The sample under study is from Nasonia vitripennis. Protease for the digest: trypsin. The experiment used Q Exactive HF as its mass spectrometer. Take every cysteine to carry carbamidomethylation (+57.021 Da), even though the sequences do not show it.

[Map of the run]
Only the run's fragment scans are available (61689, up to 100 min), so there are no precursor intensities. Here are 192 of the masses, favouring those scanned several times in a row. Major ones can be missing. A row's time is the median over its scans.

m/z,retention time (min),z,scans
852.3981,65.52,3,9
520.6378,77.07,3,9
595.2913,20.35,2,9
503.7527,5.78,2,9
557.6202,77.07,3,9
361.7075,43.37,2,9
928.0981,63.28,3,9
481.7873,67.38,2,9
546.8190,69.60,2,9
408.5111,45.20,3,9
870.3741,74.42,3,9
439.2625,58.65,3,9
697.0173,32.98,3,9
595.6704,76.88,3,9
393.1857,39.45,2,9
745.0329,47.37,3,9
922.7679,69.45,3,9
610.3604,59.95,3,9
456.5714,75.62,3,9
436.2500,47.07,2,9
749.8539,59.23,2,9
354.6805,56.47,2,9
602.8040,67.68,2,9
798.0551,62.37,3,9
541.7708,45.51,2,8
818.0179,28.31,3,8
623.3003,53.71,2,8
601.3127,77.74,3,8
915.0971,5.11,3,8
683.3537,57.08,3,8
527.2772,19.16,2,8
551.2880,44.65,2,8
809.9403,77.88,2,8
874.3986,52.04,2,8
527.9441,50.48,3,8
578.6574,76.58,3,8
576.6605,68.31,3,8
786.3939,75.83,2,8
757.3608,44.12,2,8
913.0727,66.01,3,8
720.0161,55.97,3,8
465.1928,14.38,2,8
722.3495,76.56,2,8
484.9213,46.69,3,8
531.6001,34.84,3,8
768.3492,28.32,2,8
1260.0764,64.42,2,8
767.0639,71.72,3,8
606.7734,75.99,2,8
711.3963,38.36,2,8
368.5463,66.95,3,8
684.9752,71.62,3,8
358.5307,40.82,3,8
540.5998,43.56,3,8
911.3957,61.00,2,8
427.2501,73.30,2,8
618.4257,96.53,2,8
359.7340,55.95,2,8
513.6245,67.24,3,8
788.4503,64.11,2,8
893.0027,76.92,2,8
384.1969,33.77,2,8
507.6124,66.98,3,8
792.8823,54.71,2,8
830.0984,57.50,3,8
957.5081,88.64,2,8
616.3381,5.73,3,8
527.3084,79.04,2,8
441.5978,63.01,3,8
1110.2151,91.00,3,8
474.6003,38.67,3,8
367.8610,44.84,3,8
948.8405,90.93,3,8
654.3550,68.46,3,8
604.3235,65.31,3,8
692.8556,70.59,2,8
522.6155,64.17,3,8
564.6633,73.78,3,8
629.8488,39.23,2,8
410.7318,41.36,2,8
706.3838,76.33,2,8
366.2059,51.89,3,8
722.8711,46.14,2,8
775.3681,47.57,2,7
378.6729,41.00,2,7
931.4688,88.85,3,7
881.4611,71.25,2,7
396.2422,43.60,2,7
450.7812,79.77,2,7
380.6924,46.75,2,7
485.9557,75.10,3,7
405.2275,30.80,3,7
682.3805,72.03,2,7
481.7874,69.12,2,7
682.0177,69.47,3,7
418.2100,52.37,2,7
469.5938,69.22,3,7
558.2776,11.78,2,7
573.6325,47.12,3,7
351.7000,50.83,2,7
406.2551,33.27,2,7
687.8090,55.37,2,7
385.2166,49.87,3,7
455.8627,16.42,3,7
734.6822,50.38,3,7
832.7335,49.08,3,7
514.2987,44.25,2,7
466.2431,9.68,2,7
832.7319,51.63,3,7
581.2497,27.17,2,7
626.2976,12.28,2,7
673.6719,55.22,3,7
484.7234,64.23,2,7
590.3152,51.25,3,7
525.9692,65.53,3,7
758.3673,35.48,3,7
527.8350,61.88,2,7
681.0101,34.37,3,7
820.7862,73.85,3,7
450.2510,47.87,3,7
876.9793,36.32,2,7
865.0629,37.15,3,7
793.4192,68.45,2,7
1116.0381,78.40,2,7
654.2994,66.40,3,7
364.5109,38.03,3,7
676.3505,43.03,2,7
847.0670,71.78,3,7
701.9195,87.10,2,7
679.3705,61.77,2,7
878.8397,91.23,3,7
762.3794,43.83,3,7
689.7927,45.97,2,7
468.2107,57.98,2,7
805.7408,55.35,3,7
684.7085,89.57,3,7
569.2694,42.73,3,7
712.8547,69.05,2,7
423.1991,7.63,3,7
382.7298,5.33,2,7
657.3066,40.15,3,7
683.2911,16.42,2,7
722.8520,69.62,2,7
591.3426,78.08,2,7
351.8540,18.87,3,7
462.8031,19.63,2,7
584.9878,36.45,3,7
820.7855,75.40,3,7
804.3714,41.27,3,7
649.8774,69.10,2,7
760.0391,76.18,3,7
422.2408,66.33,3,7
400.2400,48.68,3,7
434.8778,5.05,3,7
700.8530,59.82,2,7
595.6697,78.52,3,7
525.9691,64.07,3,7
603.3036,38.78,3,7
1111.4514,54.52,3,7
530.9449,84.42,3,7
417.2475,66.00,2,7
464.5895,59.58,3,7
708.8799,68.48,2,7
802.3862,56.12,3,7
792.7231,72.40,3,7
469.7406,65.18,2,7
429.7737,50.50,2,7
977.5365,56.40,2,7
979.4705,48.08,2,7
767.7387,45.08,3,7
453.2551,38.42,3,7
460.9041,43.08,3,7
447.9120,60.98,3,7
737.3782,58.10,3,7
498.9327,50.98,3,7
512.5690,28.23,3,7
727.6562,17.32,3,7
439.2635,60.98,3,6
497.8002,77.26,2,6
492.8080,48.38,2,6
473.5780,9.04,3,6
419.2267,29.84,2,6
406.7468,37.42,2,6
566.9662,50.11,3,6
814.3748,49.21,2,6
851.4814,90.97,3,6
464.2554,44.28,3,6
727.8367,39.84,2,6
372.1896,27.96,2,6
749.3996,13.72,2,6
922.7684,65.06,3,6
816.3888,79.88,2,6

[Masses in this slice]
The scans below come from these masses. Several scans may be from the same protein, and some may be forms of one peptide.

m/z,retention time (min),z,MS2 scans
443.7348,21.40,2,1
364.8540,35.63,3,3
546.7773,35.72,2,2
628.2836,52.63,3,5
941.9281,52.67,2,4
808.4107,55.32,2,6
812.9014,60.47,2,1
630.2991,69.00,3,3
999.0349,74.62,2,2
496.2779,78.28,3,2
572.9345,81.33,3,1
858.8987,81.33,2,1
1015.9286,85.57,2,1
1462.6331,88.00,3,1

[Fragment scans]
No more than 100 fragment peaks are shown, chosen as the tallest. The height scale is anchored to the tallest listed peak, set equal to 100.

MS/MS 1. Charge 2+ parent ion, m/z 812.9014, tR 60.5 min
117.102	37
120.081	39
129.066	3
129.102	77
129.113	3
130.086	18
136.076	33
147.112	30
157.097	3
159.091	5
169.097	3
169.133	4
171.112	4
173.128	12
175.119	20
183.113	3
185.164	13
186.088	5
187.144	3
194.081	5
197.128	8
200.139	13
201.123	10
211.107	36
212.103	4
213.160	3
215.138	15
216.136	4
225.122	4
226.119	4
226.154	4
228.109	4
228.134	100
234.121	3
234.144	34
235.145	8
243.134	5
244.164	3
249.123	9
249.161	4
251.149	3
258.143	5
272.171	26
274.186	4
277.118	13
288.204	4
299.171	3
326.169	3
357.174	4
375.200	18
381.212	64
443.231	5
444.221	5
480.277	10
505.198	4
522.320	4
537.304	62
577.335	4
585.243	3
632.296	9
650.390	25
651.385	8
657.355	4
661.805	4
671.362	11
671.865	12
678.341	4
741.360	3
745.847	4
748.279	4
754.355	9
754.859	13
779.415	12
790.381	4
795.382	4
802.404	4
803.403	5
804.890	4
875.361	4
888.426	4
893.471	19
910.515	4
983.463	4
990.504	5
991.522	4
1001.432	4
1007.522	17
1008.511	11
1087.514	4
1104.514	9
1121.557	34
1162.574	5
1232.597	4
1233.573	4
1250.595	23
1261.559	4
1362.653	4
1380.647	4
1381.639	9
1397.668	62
Fragment annotation:
147.112: y1 +K
234.144: y2 +S
381.212: y3 +F
480.277: y4 +V
537.304: y5 +G
650.390: y6 +I
893.471: y8 +NE
1007.522: y9 +N
1121.557: y10 +N
1250.595: y11 +E
1397.668: y12 +F
228.134: b2 +VQ
375.200: b3 +F
129.102: y1-H2O
130.086: y1-NH3
216.136: y2-H2O
1104.514: y10-NH3
1232.597: y11-H2O
1233.573: y11-NH3
1380.647: y12-NH3
754.355: y13-H2O++
754.859: y13-NH3++
211.107: b2-NH3
200.139: a2
157.097: internal-GV
171.112: internal-IG
215.138: internal-EI-CO
225.122: internal-EI-H2O
243.134: internal-EI
249.123: internal-FE-CO
277.118: internal-FE
357.174: internal-NEI
120.081: imm. F
Proposed sequence: VQFENNNEIGVFSK (high)
Source protein: Eukaryotic translation initiation factor 6 (100115084, A0A7M6UW44)

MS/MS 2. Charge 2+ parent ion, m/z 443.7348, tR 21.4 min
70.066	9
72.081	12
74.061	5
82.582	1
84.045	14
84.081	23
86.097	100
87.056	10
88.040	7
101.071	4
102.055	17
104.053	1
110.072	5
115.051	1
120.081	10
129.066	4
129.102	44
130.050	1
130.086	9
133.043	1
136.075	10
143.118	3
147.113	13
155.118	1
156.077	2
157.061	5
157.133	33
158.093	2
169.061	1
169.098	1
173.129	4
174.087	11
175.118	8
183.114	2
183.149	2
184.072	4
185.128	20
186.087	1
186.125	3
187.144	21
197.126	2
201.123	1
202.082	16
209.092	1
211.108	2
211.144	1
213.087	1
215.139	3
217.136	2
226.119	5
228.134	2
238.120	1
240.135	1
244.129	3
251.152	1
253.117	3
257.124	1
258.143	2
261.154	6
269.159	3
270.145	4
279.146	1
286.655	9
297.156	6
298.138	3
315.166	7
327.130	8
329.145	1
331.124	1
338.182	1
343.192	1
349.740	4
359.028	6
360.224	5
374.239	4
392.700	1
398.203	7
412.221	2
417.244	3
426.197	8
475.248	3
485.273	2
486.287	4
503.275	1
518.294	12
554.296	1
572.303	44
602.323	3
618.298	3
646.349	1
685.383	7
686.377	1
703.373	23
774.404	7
Fragment annotation:
147.113: y1 +K
360.224: y3 +NV
475.248: y4 +D
572.303: y5 +P
286.655: y5++
685.383: y6 +L
343.192: y6++
202.082: b2 +NS
315.166: b3 +L
412.221: b4 +P
129.102: y1-H2O
130.086: y1-NH3
554.296: y5-H2O
184.072: b2-H2O
297.156: b3-H2O
298.138: b3-NH3
87.056: a1
174.087: a2
173.129: internal-SL-CO
183.114: internal-SL-H2O
183.149: internal-LP-CO
201.123: internal-SL
211.144: internal-LP
213.087: internal-PD
327.130: internal-PDN
329.145: internal-DNV
426.197: internal-PDNV
70.066: imm. P
72.081: imm. V
84.081: imm. K-NH3
86.097: imm. L/I
88.040: imm. D
Proposed sequence: NSLPDNVK (fairly high)
Source protein: Eukaryotic translation initiation factor 6 (100115084, A0A7M6UW44)

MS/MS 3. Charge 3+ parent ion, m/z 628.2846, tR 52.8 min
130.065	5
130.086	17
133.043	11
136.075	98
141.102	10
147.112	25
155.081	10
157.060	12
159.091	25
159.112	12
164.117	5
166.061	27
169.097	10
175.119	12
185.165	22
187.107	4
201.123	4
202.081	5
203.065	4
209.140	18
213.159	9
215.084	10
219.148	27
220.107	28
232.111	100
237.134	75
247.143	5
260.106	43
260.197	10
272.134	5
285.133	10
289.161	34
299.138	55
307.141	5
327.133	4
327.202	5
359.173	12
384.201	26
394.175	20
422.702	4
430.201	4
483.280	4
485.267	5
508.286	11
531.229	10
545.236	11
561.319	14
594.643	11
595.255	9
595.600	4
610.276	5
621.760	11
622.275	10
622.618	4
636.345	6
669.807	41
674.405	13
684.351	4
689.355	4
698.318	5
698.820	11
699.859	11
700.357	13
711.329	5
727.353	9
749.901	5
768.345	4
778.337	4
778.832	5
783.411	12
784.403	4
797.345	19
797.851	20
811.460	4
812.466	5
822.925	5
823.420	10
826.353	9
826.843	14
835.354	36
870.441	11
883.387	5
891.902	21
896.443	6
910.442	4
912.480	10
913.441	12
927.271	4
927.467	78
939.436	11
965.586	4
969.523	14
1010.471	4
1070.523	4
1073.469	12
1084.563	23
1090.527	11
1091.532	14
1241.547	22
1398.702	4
Fragment annotation:
147.112: y1 +K
307.141: y2 +C
394.175: y3 +S
531.229: y4 +H
727.353: y6 +VP
913.441: y7 +W
1073.469: y8 +C
1241.547: y10 +PA
669.807: y11++ +P
698.318: y12++ +G
260.106: b2 +CV
359.173: b3 +V
545.236: b5 +EG
130.086: y1-NH3
610.276: y5-H2O
133.043: a1
232.111: a2
622.275: prec-H2O+++
622.618: prec-NH3+++
711.329: internal-PPACWV
159.091: imm. W
Proposed sequence: CVVEGPPACWVPHSCK (high)
Source protein: Chitin-binding type-2 domain-containing protein (100120933, A0A7M7QHH9)

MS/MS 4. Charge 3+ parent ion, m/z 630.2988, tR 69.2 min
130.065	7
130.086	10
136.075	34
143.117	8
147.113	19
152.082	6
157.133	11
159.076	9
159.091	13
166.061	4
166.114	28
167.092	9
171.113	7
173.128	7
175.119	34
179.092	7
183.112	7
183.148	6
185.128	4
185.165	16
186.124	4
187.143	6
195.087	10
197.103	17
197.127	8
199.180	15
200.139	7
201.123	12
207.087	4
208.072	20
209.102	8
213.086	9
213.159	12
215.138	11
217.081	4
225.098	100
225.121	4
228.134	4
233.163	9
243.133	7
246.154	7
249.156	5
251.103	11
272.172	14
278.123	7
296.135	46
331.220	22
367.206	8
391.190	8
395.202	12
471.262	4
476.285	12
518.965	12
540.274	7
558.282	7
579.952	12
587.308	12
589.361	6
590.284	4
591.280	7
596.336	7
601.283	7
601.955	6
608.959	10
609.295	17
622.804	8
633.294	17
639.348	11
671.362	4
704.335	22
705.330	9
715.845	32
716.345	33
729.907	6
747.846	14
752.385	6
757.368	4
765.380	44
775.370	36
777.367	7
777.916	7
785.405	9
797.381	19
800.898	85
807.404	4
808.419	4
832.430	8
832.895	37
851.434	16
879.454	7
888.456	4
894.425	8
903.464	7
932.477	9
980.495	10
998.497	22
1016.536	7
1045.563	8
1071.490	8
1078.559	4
Fragment annotation:
175.119: y1 +R
331.220: y2 +R
166.114: y2++
590.284: y9++
747.846: y11++ +WE
797.381: y12++ +V
832.895: y13++ +A
601.283: y14+++ +H
225.098: b2 +SH
296.135: b3 +A
395.202: b4 +V
558.282: y9-CH4SO++
715.845: y11-CH4SO++
765.380: y12-CH4SO++
800.898: y13-CH4SO++
207.087: b2-H2O
278.123: b3-H2O
197.103: a2
367.206: a4
159.091: imm. W
716.345: y11-CH4SO++ iso1
Proposed sequence: SHAVWEM[Oxidation]VMNELDRR (low) or SHAVWEMVM[Oxidation]NELDRR (low)
Source protein: Chitin-binding type-2 domain-containing protein (100120933, A0A7M7QHH9)
Likely interfering peptide: KSLYFPDFIAANQESR, 3+, precursor 629.32. Ions: y5 633.294, b5 639.348, y6 704.335, y7 775.370, b7 851.434, y8 888.456, b8 998.497

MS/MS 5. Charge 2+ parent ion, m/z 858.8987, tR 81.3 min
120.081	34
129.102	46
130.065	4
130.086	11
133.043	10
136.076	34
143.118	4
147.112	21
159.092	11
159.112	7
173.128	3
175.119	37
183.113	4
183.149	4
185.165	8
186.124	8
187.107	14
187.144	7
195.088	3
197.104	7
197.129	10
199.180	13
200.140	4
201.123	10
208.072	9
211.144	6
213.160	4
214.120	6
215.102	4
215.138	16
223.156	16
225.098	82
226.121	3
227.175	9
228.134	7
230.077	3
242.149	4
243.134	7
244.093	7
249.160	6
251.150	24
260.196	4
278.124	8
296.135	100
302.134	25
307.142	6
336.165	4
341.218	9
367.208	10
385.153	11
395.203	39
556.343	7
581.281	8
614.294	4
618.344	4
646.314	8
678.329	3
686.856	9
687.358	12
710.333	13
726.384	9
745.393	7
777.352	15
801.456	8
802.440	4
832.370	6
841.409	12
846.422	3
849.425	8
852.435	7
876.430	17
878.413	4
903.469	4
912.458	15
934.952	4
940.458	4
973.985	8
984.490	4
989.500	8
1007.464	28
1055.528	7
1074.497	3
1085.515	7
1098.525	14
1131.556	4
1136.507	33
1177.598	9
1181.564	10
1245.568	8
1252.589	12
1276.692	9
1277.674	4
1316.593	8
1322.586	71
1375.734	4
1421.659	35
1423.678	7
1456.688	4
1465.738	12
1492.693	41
Fragment annotation:
175.119: y1 +R
646.314: y5
777.352: y6 +M
876.430: y7 +V
1007.464: y8 +M
1136.507: y9 +E
1322.586: y10 +W
1421.659: y11 +V
1492.693: y12 +A
225.098: b2 +SH
296.135: b3 +A
395.203: b4 +V
581.281: b5 +W
278.124: b3-H2O
197.104: a2
367.208: a4
215.138: internal-EL-CO
243.134: internal-EL
244.093: internal-NE
159.092: imm. W
Proposed sequence: SHAVWEMVMNELDR (high)
Source protein: Chitin-binding type-2 domain-containing protein (100120933, A0A7M7QHH9)

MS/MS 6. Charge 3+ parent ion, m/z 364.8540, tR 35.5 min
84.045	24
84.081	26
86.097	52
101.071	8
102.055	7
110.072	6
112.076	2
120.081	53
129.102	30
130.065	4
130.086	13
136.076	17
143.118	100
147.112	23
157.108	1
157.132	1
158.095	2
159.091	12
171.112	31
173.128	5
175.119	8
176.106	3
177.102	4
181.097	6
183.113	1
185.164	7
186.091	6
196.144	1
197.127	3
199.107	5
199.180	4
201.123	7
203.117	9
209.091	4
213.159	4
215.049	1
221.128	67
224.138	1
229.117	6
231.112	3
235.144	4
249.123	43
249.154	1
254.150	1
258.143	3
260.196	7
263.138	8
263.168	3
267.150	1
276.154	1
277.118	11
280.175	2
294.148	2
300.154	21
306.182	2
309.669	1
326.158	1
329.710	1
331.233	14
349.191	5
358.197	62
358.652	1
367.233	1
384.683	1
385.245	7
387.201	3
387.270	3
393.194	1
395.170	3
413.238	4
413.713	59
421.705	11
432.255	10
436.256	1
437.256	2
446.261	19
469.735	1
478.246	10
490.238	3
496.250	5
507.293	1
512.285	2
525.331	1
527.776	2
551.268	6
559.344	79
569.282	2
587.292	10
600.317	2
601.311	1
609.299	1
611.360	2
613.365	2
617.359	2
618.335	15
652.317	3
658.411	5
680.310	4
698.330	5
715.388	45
Fragment annotation:
147.112: y1 +K
276.154: y2 +E
432.255: y3 +R
618.335: y4 +W
309.669: y4++
715.388: y5 +P
358.197: y5++
496.250: y7++ +FE
249.123: b2 +TF
129.102: y1-H2O
130.086: y1-NH3
258.143: y2-H2O
600.317: y4-H2O
601.311: y4-NH3
349.191: y5-H2O++
413.713: y6-H2O++
231.112: b2-H2O
221.128: a2
569.282: internal-EPWR
84.045: imm. E-H2O
84.081: imm. K-NH3
102.055: imm. E
120.081: imm. F
159.091: imm. W
Proposed sequence: TFEPWREK (high)
Source protein: Chitin-binding type-2 domain-containing protein (100120933, A0A7M7QHH9)

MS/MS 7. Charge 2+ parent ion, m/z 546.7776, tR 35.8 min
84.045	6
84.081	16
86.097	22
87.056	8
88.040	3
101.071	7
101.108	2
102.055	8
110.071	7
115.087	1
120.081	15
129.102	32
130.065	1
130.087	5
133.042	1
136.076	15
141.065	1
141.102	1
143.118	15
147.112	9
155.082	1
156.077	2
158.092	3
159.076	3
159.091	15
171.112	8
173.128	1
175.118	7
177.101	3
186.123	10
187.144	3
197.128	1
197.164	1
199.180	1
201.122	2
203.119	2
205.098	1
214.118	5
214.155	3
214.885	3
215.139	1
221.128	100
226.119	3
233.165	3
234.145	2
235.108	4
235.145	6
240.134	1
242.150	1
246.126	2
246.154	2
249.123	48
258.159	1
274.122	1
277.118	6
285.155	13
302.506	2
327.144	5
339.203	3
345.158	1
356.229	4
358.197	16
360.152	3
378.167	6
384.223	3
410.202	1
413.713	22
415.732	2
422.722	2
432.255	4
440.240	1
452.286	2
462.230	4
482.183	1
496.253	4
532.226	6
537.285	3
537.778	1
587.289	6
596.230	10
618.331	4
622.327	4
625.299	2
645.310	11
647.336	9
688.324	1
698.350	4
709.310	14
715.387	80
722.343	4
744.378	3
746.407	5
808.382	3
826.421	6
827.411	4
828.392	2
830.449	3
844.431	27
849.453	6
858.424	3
The same neutral mass as scan 6, in a different charge state and at about the same time. Recurring here: that scan's b2, y1, y3, y4, y5, y5++ and y7++.
Fragment annotation:
147.112: y1 +K
432.255: y3 +RE
618.331: y4 +W
715.387: y5 +P
358.197: y5++
844.431: y6 +E
422.722: y6++
496.253: y7++ +F
249.123: b2 +TF
378.167: b3 +E
129.102: y1-H2O
130.087: y1-NH3
826.421: y6-H2O
413.713: y6-H2O++
360.152: b3-H2O
221.128: a2
277.118: internal-FE
440.240: internal-PWR
84.045: imm. E-H2O
84.081: imm. K-NH3
101.108: imm. K
102.055: imm. E
120.081: imm. F
159.091: imm. W
Proposed sequence: TFEPWREK (high)
Source protein: Chitin-binding type-2 domain-containing protein (100120933, A0A7M7QHH9)
Likely interfering peptide: GLNVINCM[Oxidation]R, 2+, precursor 546.77. Ions: b2 171.112, y1 175.118, b3 285.155, b4 384.223, y3 482.183, y4 596.230, y5 709.310, y6 808.382

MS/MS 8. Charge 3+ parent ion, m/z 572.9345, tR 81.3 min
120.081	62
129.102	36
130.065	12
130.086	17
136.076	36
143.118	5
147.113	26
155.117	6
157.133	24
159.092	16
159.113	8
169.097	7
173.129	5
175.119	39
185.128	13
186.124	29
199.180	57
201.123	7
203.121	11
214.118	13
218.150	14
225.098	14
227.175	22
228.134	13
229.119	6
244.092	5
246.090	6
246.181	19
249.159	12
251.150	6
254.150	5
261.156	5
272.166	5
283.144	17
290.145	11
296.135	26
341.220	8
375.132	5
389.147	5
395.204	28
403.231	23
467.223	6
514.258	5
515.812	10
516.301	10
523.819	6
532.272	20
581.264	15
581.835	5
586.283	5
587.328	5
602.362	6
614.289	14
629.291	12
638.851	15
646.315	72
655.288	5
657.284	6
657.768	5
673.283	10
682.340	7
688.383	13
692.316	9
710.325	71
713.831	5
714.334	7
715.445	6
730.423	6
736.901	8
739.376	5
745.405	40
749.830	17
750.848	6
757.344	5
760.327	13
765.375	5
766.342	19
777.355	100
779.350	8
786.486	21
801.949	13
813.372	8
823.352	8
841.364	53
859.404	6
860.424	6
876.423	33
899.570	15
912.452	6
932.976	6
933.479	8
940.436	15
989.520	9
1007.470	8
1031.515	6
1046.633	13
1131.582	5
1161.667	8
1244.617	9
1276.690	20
Same neutral mass as scan 5, in a different charge state and at about the same time. Recurring here: that scan's b2, b3, b4, y1, y5, y6, y7 and y8.
Fragment annotation:
175.119: y1 +R
290.145: y2 +D
403.231: y3 +L
532.272: y4 +E
646.315: y5 +N
777.355: y6 +M
876.423: y7 +V
1007.470: y8 +M
225.098: b2 +SH
296.135: b3 +A
395.204: b4 +V
710.325: b6 +WE
841.364: b7 +M
940.436: b8 +V
714.334: b12++
514.258: y4-H2O
629.291: y5-NH3
760.327: y6-NH3
859.404: y7-NH3
692.316: b6-H2O
823.352: b7-H2O
813.372: a7
375.132: internal-MNE
159.092: imm. W
Proposed sequence: SHAVWEMVMNELDR (high)
Source protein: Chitin-binding type-2 domain-containing protein (100120933, A0A7M7QHH9)
Likely interfering peptide: ILNVDDFLALRAEVK, 3+, precursor 572.66. Ions: y1 147.113, b2 227.175, y2 246.181, b3 341.220, y5 602.362, y6 715.445, y7 786.486, y8 899.570, y9 1046.633, y10 1161.667, y11 1276.690

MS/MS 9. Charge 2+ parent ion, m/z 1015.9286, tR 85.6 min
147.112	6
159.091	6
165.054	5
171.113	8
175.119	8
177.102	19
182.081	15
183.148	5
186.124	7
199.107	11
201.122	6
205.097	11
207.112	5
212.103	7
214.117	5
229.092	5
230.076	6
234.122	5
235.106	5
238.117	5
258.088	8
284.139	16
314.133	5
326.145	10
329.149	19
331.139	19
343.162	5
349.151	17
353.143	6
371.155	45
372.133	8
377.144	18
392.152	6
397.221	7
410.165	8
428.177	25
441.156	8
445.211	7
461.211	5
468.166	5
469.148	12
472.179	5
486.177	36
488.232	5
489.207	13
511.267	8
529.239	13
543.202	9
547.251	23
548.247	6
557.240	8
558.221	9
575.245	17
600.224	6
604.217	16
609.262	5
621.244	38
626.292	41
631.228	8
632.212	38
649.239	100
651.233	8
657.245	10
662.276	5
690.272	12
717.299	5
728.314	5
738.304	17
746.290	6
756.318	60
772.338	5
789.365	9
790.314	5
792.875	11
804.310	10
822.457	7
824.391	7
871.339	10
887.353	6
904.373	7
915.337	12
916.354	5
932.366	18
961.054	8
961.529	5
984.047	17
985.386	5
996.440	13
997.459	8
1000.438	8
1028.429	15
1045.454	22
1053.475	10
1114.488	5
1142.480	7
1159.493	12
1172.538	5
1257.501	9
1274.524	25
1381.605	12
Fragment annotation:
182.081: y1 +Y
329.149: y2 +F
558.221: y5 +GDG
756.318: y7 +PT
871.339: y8 +D
985.386: y9 +N
1381.605: y12 +PWI
258.088: b2 +CP
372.133: b3 +N
486.177: b4 +N
649.239: b5 +Y
746.290: b6 +P
932.366: b7 +W
1045.454: b8 +I
1159.493: b9 +N
1274.524: b10 +D
738.304: y7-H2O
468.166: b4-H2O
469.148: b4-NH3
631.228: b5-H2O
632.212: b5-NH3
915.337: b7-NH3
1028.429: b8-NH3
1142.480: b9-NH3
1257.501: b10-NH3
621.244: a5
904.373: a7
171.113: internal-PT-CO
177.102: internal-GF-CO
199.107: internal-PT
205.097: internal-GF
212.103: internal-PN
229.092: internal-NN
230.076: internal-ND
284.139: internal-PW
314.133: internal-DPT
326.145: internal-PNN
343.162: internal-IND
371.155: internal-DPTG
377.144: internal-GDGF
397.221: internal-PWI
428.177: internal-NDPT
489.207: internal-PNNY
511.267: internal-PWIN
529.239: internal-WIND
575.245: internal-PTGDGF
626.292: internal-PWIND
772.338: internal-PNNYPW
159.091: imm. W
Proposed sequence: CPNNYPWINDPTGDGFY as its M+1 isotope (high)
Source protein: Chitin-binding type-2 domain-containing protein (100120933, A0A7M7QHH9)

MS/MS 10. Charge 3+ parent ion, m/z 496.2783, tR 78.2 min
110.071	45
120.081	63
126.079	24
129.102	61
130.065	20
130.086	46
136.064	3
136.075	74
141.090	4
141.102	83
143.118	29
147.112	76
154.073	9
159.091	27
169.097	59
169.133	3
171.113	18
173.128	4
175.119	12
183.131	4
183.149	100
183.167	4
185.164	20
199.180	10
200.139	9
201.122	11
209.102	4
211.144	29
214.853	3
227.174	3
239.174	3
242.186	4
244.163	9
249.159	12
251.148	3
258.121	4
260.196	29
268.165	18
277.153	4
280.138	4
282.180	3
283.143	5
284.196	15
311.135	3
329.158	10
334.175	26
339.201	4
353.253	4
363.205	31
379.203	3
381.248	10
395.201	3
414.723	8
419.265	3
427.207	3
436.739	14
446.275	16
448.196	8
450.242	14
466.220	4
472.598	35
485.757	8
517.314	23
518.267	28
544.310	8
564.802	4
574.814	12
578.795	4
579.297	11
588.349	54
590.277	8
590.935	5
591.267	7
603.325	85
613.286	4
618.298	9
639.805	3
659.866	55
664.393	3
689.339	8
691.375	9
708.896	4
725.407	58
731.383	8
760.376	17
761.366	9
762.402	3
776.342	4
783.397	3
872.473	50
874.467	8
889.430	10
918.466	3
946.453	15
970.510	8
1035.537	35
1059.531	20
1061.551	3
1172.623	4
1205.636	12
Fragment annotation:
147.112: y1 +K
260.196: y2 +L
446.275: y3 +W
517.314: y4 +A
588.349: y5 +A
725.407: y6 +H
363.205: y6++
872.473: y7 +F
436.739: y7++
1035.537: y8 +Y
518.267: y8++
574.814: y9++ +L
1205.636: y10 +G
603.325: y10++
659.866: y11++ +L
472.598: y12+++ +P
169.097: b2 +AP
282.180: b3 +L
339.201: b4 +G
450.242: b8++
970.510: b9 +A
485.757: b9++
129.102: y1-H2O
130.086: y1-NH3
242.186: y2-H2O
141.102: a2
143.118: internal-LG-CO
171.113: internal-LG
183.149: internal-PL-CO
209.102: internal-HA
211.144: internal-PL
249.159: internal-LY-CO
258.121: internal-AW
268.165: internal-PLG
277.153: internal-LY
280.138: internal-HAA
283.143: internal-YF-CO
284.196: internal-LGL
311.135: internal-YF
329.158: internal-AAW
334.175: internal-GLY
381.248: internal-PLGL
427.207: internal-FHAA
448.196: internal-YFH
466.220: internal-HAAW
544.310: internal-PLGLY
691.375: internal-PLGLYF
110.071: imm. H
120.081: imm. F
136.075: imm. Y
159.091: imm. W
Proposed sequence: APLGLYFHAAWLK (high)
Source protein: Chitin-binding type-2 domain-containing protein (100120933, A0A7M7QHH9)

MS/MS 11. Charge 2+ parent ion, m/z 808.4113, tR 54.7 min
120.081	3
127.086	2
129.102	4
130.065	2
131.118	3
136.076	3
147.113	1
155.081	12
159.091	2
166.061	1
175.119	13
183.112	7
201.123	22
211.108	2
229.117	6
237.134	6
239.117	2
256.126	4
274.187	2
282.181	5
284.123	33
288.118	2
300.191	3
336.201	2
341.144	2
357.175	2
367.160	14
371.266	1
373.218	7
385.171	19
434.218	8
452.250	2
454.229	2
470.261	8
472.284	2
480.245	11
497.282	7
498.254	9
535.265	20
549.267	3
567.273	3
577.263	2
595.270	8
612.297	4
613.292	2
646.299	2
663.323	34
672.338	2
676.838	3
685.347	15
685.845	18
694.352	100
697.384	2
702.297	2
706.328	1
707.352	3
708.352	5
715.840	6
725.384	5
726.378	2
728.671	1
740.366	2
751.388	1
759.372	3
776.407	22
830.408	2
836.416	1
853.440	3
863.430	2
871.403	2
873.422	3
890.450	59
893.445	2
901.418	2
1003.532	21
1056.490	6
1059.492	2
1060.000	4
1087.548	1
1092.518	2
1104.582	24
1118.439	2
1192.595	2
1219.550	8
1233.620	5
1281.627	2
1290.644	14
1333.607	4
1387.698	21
Fragment annotation:
175.119: y1 +R
274.187: y2 +V
434.218: y3 +C
535.265: y4 +T
663.323: y5 +Q
776.407: y6 +L
890.450: y7 +N
1003.532: y8 +I
1104.582: y9 +T
1233.620: y10 +E
1290.644: y11 +G
1387.698: y12 +P
694.352: y12++
229.117: b2 +EV
646.299: y5-NH3
873.422: y7-NH3
1087.548: y9-NH3
685.347: y12-H2O++
685.845: y12-NH3++
211.108: b2-H2O
595.270: b6-H2O
708.352: b7-H2O
201.123: a2
127.086: internal-PG-CO
155.081: internal-PG
284.123: internal-PGE
288.118: internal-GET
385.171: internal-PGET
498.254: internal-PGETI
612.297: internal-PGETIN
Proposed sequence: EVPGETINLQTCVR (high)
Source protein: Chitin-binding type-2 domain-containing protein (100120933, A0A7M7QHH9)
Likely interfering peptide: NRAEACCQQLSELNNYVPTR, 3+, precursor 808.38. Ions: y3 373.218, y4 472.284, b6 702.297, y7 863.430, b9 1118.439, y10 1192.595

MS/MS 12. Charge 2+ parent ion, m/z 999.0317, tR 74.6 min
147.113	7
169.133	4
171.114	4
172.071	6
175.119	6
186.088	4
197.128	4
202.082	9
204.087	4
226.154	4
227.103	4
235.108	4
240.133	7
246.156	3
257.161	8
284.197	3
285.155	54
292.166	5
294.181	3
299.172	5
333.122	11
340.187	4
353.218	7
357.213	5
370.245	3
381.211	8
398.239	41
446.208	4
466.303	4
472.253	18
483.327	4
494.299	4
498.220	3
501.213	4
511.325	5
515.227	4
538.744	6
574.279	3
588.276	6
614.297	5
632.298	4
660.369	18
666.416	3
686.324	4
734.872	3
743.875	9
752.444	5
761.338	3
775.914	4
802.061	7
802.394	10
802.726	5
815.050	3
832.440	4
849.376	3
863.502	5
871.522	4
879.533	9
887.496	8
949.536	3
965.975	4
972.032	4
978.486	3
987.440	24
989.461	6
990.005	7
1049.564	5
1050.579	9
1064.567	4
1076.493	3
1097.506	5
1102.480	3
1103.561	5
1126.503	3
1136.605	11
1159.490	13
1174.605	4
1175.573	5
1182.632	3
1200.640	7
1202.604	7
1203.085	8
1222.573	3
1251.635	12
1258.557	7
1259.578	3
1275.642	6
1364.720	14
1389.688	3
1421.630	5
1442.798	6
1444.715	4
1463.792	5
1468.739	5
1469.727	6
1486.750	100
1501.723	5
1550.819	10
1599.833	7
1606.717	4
Fragment annotation:
175.119: y1 +R
887.496: y7
1103.561: y9 +TD
1174.605: y10 +A
1275.642: y11 +T
1389.688: y12 +N
1486.750: y13 +P
743.875: y13++
1599.833: y14 +I
172.071: b2 +NG
285.155: b3 +L
398.239: b4 +L
511.325: b5 +I
1468.739: y13-H2O
1469.727: y13-NH3
734.872: y13-H2O++
381.211: b4-NH3
494.299: b5-NH3
257.161: a3
370.245: a4
483.327: a5
284.197: internal-GLL
Proposed sequence: NGLLIPNTATDTELQQIR (fairly high)
Source protein: Eukaryotic translation initiation factor 6 (100115084, A0A7M6UW44)
Likely interfering peptide: SNMLSVIDSFNKPSTSLR, 2+, precursor 998.51. Ions: b2 202.082, b3 333.122, b4 446.208, y6 660.369, y10 1136.605, y11 1251.635, y12 1364.720, y13 1463.792, y14 1550.819

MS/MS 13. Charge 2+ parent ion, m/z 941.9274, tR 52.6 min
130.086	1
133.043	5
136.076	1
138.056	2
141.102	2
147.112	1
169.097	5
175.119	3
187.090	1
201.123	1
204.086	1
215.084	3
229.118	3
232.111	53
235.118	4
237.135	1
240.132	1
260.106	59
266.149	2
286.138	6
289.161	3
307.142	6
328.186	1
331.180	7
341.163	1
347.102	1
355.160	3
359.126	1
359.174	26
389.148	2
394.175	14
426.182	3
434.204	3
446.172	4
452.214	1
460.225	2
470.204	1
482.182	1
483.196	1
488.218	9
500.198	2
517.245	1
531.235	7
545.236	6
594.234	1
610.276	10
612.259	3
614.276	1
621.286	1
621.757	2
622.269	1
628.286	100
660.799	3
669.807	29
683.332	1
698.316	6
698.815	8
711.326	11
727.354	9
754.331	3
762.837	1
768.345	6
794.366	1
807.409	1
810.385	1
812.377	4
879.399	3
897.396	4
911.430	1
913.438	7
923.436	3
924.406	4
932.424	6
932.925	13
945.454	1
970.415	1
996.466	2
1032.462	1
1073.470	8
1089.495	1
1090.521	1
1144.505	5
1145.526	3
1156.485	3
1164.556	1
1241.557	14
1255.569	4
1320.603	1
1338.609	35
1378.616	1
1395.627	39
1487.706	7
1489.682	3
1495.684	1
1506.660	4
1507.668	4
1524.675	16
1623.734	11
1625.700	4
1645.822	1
Same neutral mass as scan 3, at another charge and at about the same time. Shared peaks include that scan's y3, y4, y6, y7, y8, y10, y11++ and y12++.
Fragment annotation:
147.112: y1 +K
307.142: y2 +C
394.175: y3 +S
531.235: y4 +H
628.286: y5 +P
727.354: y6 +V
913.438: y7 +W
1073.470: y8 +C
1144.505: y9 +A
1241.557: y10 +P
621.286: y10++
1338.609: y11 +P
669.807: y11++
1395.627: y12 +G
698.316: y12++
1524.675: y13 +E
762.837: y13++
1623.734: y14 +V
812.377: y14++
260.106: b2 +CV
359.174: b3 +V
488.218: b4 +E
545.236: b5 +G
810.385: b8 +PPA
970.415: b9 +C
1156.485: b10 +W
1255.569: b11 +V
1489.682: b13 +PH
130.086: y1-NH3
610.276: y5-H2O
1320.603: y11-H2O
660.799: y11-H2O++
1378.616: y12-NH3
1506.660: y13-H2O
1507.668: y13-NH3
754.331: y13-NH3++
341.163: b3-H2O
470.204: b4-H2O
133.043: a1
232.111: a2
331.180: a3
460.225: a4
517.245: a5
932.925: prec-H2O++
141.102: internal-PA-CO
169.097: internal-PA
201.123: internal-VE-CO
229.118: internal-VE
235.118: internal-PH
266.149: internal-PPA
286.138: internal-VEG
328.186: internal-VVE
426.182: internal-PPAC
482.182: internal-PHSC
612.259: internal-PPACW
614.276: internal-PACWV
711.326: internal-PPACWV
698.815: y12++ iso1
Proposed sequence: CVVEGPPACWVPHSCK (high)
Source protein: Chitin-binding type-2 domain-containing protein (100120933, A0A7M7QHH9)

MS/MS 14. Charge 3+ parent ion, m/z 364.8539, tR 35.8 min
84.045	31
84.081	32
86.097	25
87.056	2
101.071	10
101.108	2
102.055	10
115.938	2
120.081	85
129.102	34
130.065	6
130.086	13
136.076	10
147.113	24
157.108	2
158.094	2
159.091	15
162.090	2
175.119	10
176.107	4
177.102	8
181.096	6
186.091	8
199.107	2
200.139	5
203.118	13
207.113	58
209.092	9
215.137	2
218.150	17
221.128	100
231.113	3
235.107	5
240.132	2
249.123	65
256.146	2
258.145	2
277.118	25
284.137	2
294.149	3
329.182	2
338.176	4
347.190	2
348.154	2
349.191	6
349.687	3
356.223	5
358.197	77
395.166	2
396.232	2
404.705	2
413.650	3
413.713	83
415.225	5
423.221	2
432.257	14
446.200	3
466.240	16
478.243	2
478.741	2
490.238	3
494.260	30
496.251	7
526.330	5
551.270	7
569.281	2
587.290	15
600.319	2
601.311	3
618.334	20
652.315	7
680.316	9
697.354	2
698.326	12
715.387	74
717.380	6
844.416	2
Same precursor as scan 6 and at about the same time. Recurring here: scan 6's b2, y1, y3, y4, y5, y5++ and y7++.
Fragment annotation:
147.113: y1 +K
432.257: y3 +RE
618.334: y4 +W
715.387: y5 +P
358.197: y5++
496.251: y7++ +FE
249.123: b2 +TF
129.102: y1-H2O
130.086: y1-NH3
258.145: y2-H2O
415.225: y3-NH3
600.319: y4-H2O
601.311: y4-NH3
349.191: y5-H2O++
349.687: y5-NH3++
413.713: y6-H2O++
231.113: b2-H2O
221.128: a2
256.146: internal-PW-CO
277.118: internal-FE
284.137: internal-PW
569.281: internal-EPWR
84.045: imm. E-H2O
84.081: imm. K-NH3
101.108: imm. K
102.055: imm. E
120.081: imm. F
159.091: imm. W
Proposed sequence: TFEPWREK (high)
Source protein: Chitin-binding type-2 domain-containing protein (100120933, A0A7M7QHH9)

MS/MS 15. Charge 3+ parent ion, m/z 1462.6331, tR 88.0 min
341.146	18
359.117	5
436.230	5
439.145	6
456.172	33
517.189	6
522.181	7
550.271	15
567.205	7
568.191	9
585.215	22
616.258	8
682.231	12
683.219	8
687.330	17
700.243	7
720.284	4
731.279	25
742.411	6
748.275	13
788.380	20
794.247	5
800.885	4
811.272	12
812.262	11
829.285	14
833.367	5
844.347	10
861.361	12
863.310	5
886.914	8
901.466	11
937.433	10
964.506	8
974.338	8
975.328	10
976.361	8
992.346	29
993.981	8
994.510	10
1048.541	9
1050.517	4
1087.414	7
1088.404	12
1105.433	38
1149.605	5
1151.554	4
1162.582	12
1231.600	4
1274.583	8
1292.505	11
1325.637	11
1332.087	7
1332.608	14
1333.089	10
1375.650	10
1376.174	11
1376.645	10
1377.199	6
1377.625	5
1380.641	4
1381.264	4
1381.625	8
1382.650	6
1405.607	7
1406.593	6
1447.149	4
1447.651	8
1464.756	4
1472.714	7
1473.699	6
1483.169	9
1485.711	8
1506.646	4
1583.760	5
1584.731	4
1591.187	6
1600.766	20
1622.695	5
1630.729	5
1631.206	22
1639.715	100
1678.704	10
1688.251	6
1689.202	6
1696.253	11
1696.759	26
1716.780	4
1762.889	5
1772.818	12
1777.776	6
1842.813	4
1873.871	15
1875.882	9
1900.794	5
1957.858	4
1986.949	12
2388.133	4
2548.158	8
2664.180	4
Fragment annotation:
436.230: y3 +FNR
550.271: y4 +N
687.330: y5 +H
788.380: y6 +T
901.466: y7 +L
1048.541: y8 +F
1162.582: y9 +N
1325.637: y10 +Y
1472.714: y11 +F
1600.766: y12 +Q
800.885: y12++
1772.818: y14 +GD
886.914: y14++
1873.871: y15 +T
937.433: y15++
1986.949: y16 +L
993.981: y16++
1050.517: y17++ +I
2548.158: y21
1274.583: y21++
1332.087: y22++ +D
1381.625: y23++ +V
1447.149: y24++ +M
1591.187: y27++ +GCA
1639.715: y28++ +P
1696.253: y29++ +L
1777.776: y30++ +Y
585.215: b5
700.243: b6 +D
829.285: b7 +E
992.346: b8 +Y
1105.433: b9 +L
1583.760: y12-NH3
1630.729: y28-H2O++
1631.206: y28-NH3++
567.205: b5-H2O
568.191: b5-NH3
682.231: b6-H2O
683.219: b6-NH3
811.272: b7-H2O
812.262: b7-NH3
974.338: b8-H2O
975.328: b8-NH3
1087.414: b9-H2O
1088.404: b9-NH3
341.146: internal-PEN
359.117: internal-END
456.172: internal-DPEN
517.189: internal-PGCAM
522.181: internal-NDEY
616.258: internal-PGCAMV
748.275: internal-PENDEY
1447.651: y24++ iso1
1696.759: y29++ iso1
Proposed sequence: EDPENDEYLPGCAMVDSCSNILTGDQFYNFLTHNFNR as its M+3 isotope (high)
Source protein: Chitin-binding type-2 domain-containing protein (100120933, A0A7M7QHH9)

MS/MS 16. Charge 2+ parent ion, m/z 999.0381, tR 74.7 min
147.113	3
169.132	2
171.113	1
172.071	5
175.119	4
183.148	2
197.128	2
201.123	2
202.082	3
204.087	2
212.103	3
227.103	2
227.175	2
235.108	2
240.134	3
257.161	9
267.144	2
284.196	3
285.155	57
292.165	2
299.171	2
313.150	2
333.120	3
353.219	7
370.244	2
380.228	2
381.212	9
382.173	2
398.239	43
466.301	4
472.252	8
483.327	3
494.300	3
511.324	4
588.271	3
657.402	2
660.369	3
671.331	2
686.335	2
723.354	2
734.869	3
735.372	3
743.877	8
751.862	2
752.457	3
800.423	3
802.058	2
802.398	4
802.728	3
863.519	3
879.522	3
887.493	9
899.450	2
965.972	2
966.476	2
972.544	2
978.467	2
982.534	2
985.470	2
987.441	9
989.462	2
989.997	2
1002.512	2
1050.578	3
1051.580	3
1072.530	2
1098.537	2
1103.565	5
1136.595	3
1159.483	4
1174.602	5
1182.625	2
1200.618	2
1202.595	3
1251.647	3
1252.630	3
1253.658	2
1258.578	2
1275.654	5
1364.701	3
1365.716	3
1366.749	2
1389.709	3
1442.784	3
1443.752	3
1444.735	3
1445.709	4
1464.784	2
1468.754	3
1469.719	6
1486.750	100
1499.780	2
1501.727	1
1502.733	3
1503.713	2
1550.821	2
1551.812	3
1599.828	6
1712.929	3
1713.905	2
Same precursor as scan 12 and at about the same time. The peaks in common include scan 12's y7, y9, y10, y11, y12, y13, y13++ and y14.
Fragment annotation:
175.119: y1 +R
657.402: y5
887.493: y7 +TE
1002.512: y8 +D
1103.565: y9 +T
1174.602: y10 +A
1275.654: y11 +T
1389.709: y12 +N
1486.750: y13 +P
743.877: y13++
1599.828: y14 +I
800.423: y14++
1712.929: y15 +L
172.071: b2 +NG
285.155: b3 +L
398.239: b4 +L
511.324: b5 +I
1468.754: y13-H2O
1469.719: y13-NH3
734.869: y13-H2O++
735.372: y13-NH3++
267.144: b3-H2O
380.228: b4-H2O
381.212: b4-NH3
494.300: b5-NH3
257.161: a3
370.244: a4
483.327: a5
171.113: internal-GL
212.103: internal-PN
227.175: internal-LL
284.196: internal-GLL
313.150: internal-PNT
Proposed sequence: NGLLIPNTATDTELQQIR (high)
Source protein: Eukaryotic translation initiation factor 6 (100115084, A0A7M6UW44)

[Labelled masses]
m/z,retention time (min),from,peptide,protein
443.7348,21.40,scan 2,NSLPDNVK,Eukaryotic translation initiation factor 6 (A0A7M6UW44)
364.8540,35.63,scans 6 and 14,TFEPWREK,Chitin-binding type-2 domain-containing protein (A0A7M7QHH9)
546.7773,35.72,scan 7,TFEPWREK,Chitin-binding type-2 domain-containing protein (A0A7M7QHH9)
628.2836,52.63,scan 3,CVVEGPPACWVPHSCK,Chitin-binding type-2 domain-containing protein (A0A7M7QHH9)
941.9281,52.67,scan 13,CVVEGPPACWVPHSCK,Chitin-binding type-2 domain-containing protein (A0A7M7QHH9)
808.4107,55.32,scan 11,EVPGETINLQTCVR,Chitin-binding type-2 domain-containing protein (A0A7M7QHH9)
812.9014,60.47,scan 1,VQFENNNEIGVFSK,Eukaryotic translation initiation factor 6 (A0A7M6UW44)
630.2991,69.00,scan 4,SHAVWEM[Oxidation]VMNELDRR (site uncertain),Chitin-binding type-2 domain-containing protein (A0A7M7QHH9)
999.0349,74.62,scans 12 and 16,NGLLIPNTATDTELQQIR,Eukaryotic translation initiation factor 6 (A0A7M6UW44)
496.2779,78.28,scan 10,APLGLYFHAAWLK,Chitin-binding type-2 domain-containing protein (A0A7M7QHH9)
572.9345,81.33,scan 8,SHAVWEMVMNELDR,Chitin-binding type-2 domain-containing protein (A0A7M7QHH9)
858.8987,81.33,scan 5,SHAVWEMVMNELDR,Chitin-binding type-2 domain-containing protein (A0A7M7QHH9)
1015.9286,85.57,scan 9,CPNNYPWINDPTGDGFY as its M+1 isotope,Chitin-binding type-2 domain-containing protein (A0A7M7QHH9)
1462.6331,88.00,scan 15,EDPENDEYLPGCAMVDSCSNILTGDQFYNFLTHNFNR as its M+3 isotope,Chitin-binding type-2 domain-containing protein (A0A7M7QHH9)

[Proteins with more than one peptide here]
- Scans 1, 2, 12 and 16: 3 peptides of Eukaryotic translation initiation factor 6 (100115084, A0A7M6UW44). These scans cover residues 5-18 and 68-93 of its 245 residues.
- Scans 3, 4, 5, 6, 7, 8, 9, 10, 11, 13, 14 and 15: 8 peptides of Chitin-binding type-2 domain-containing protein (100120933, A0A7M7QHH9). These scans cover residues 367-418, 425-437, 483-506 and 511-541 of its 541 residues.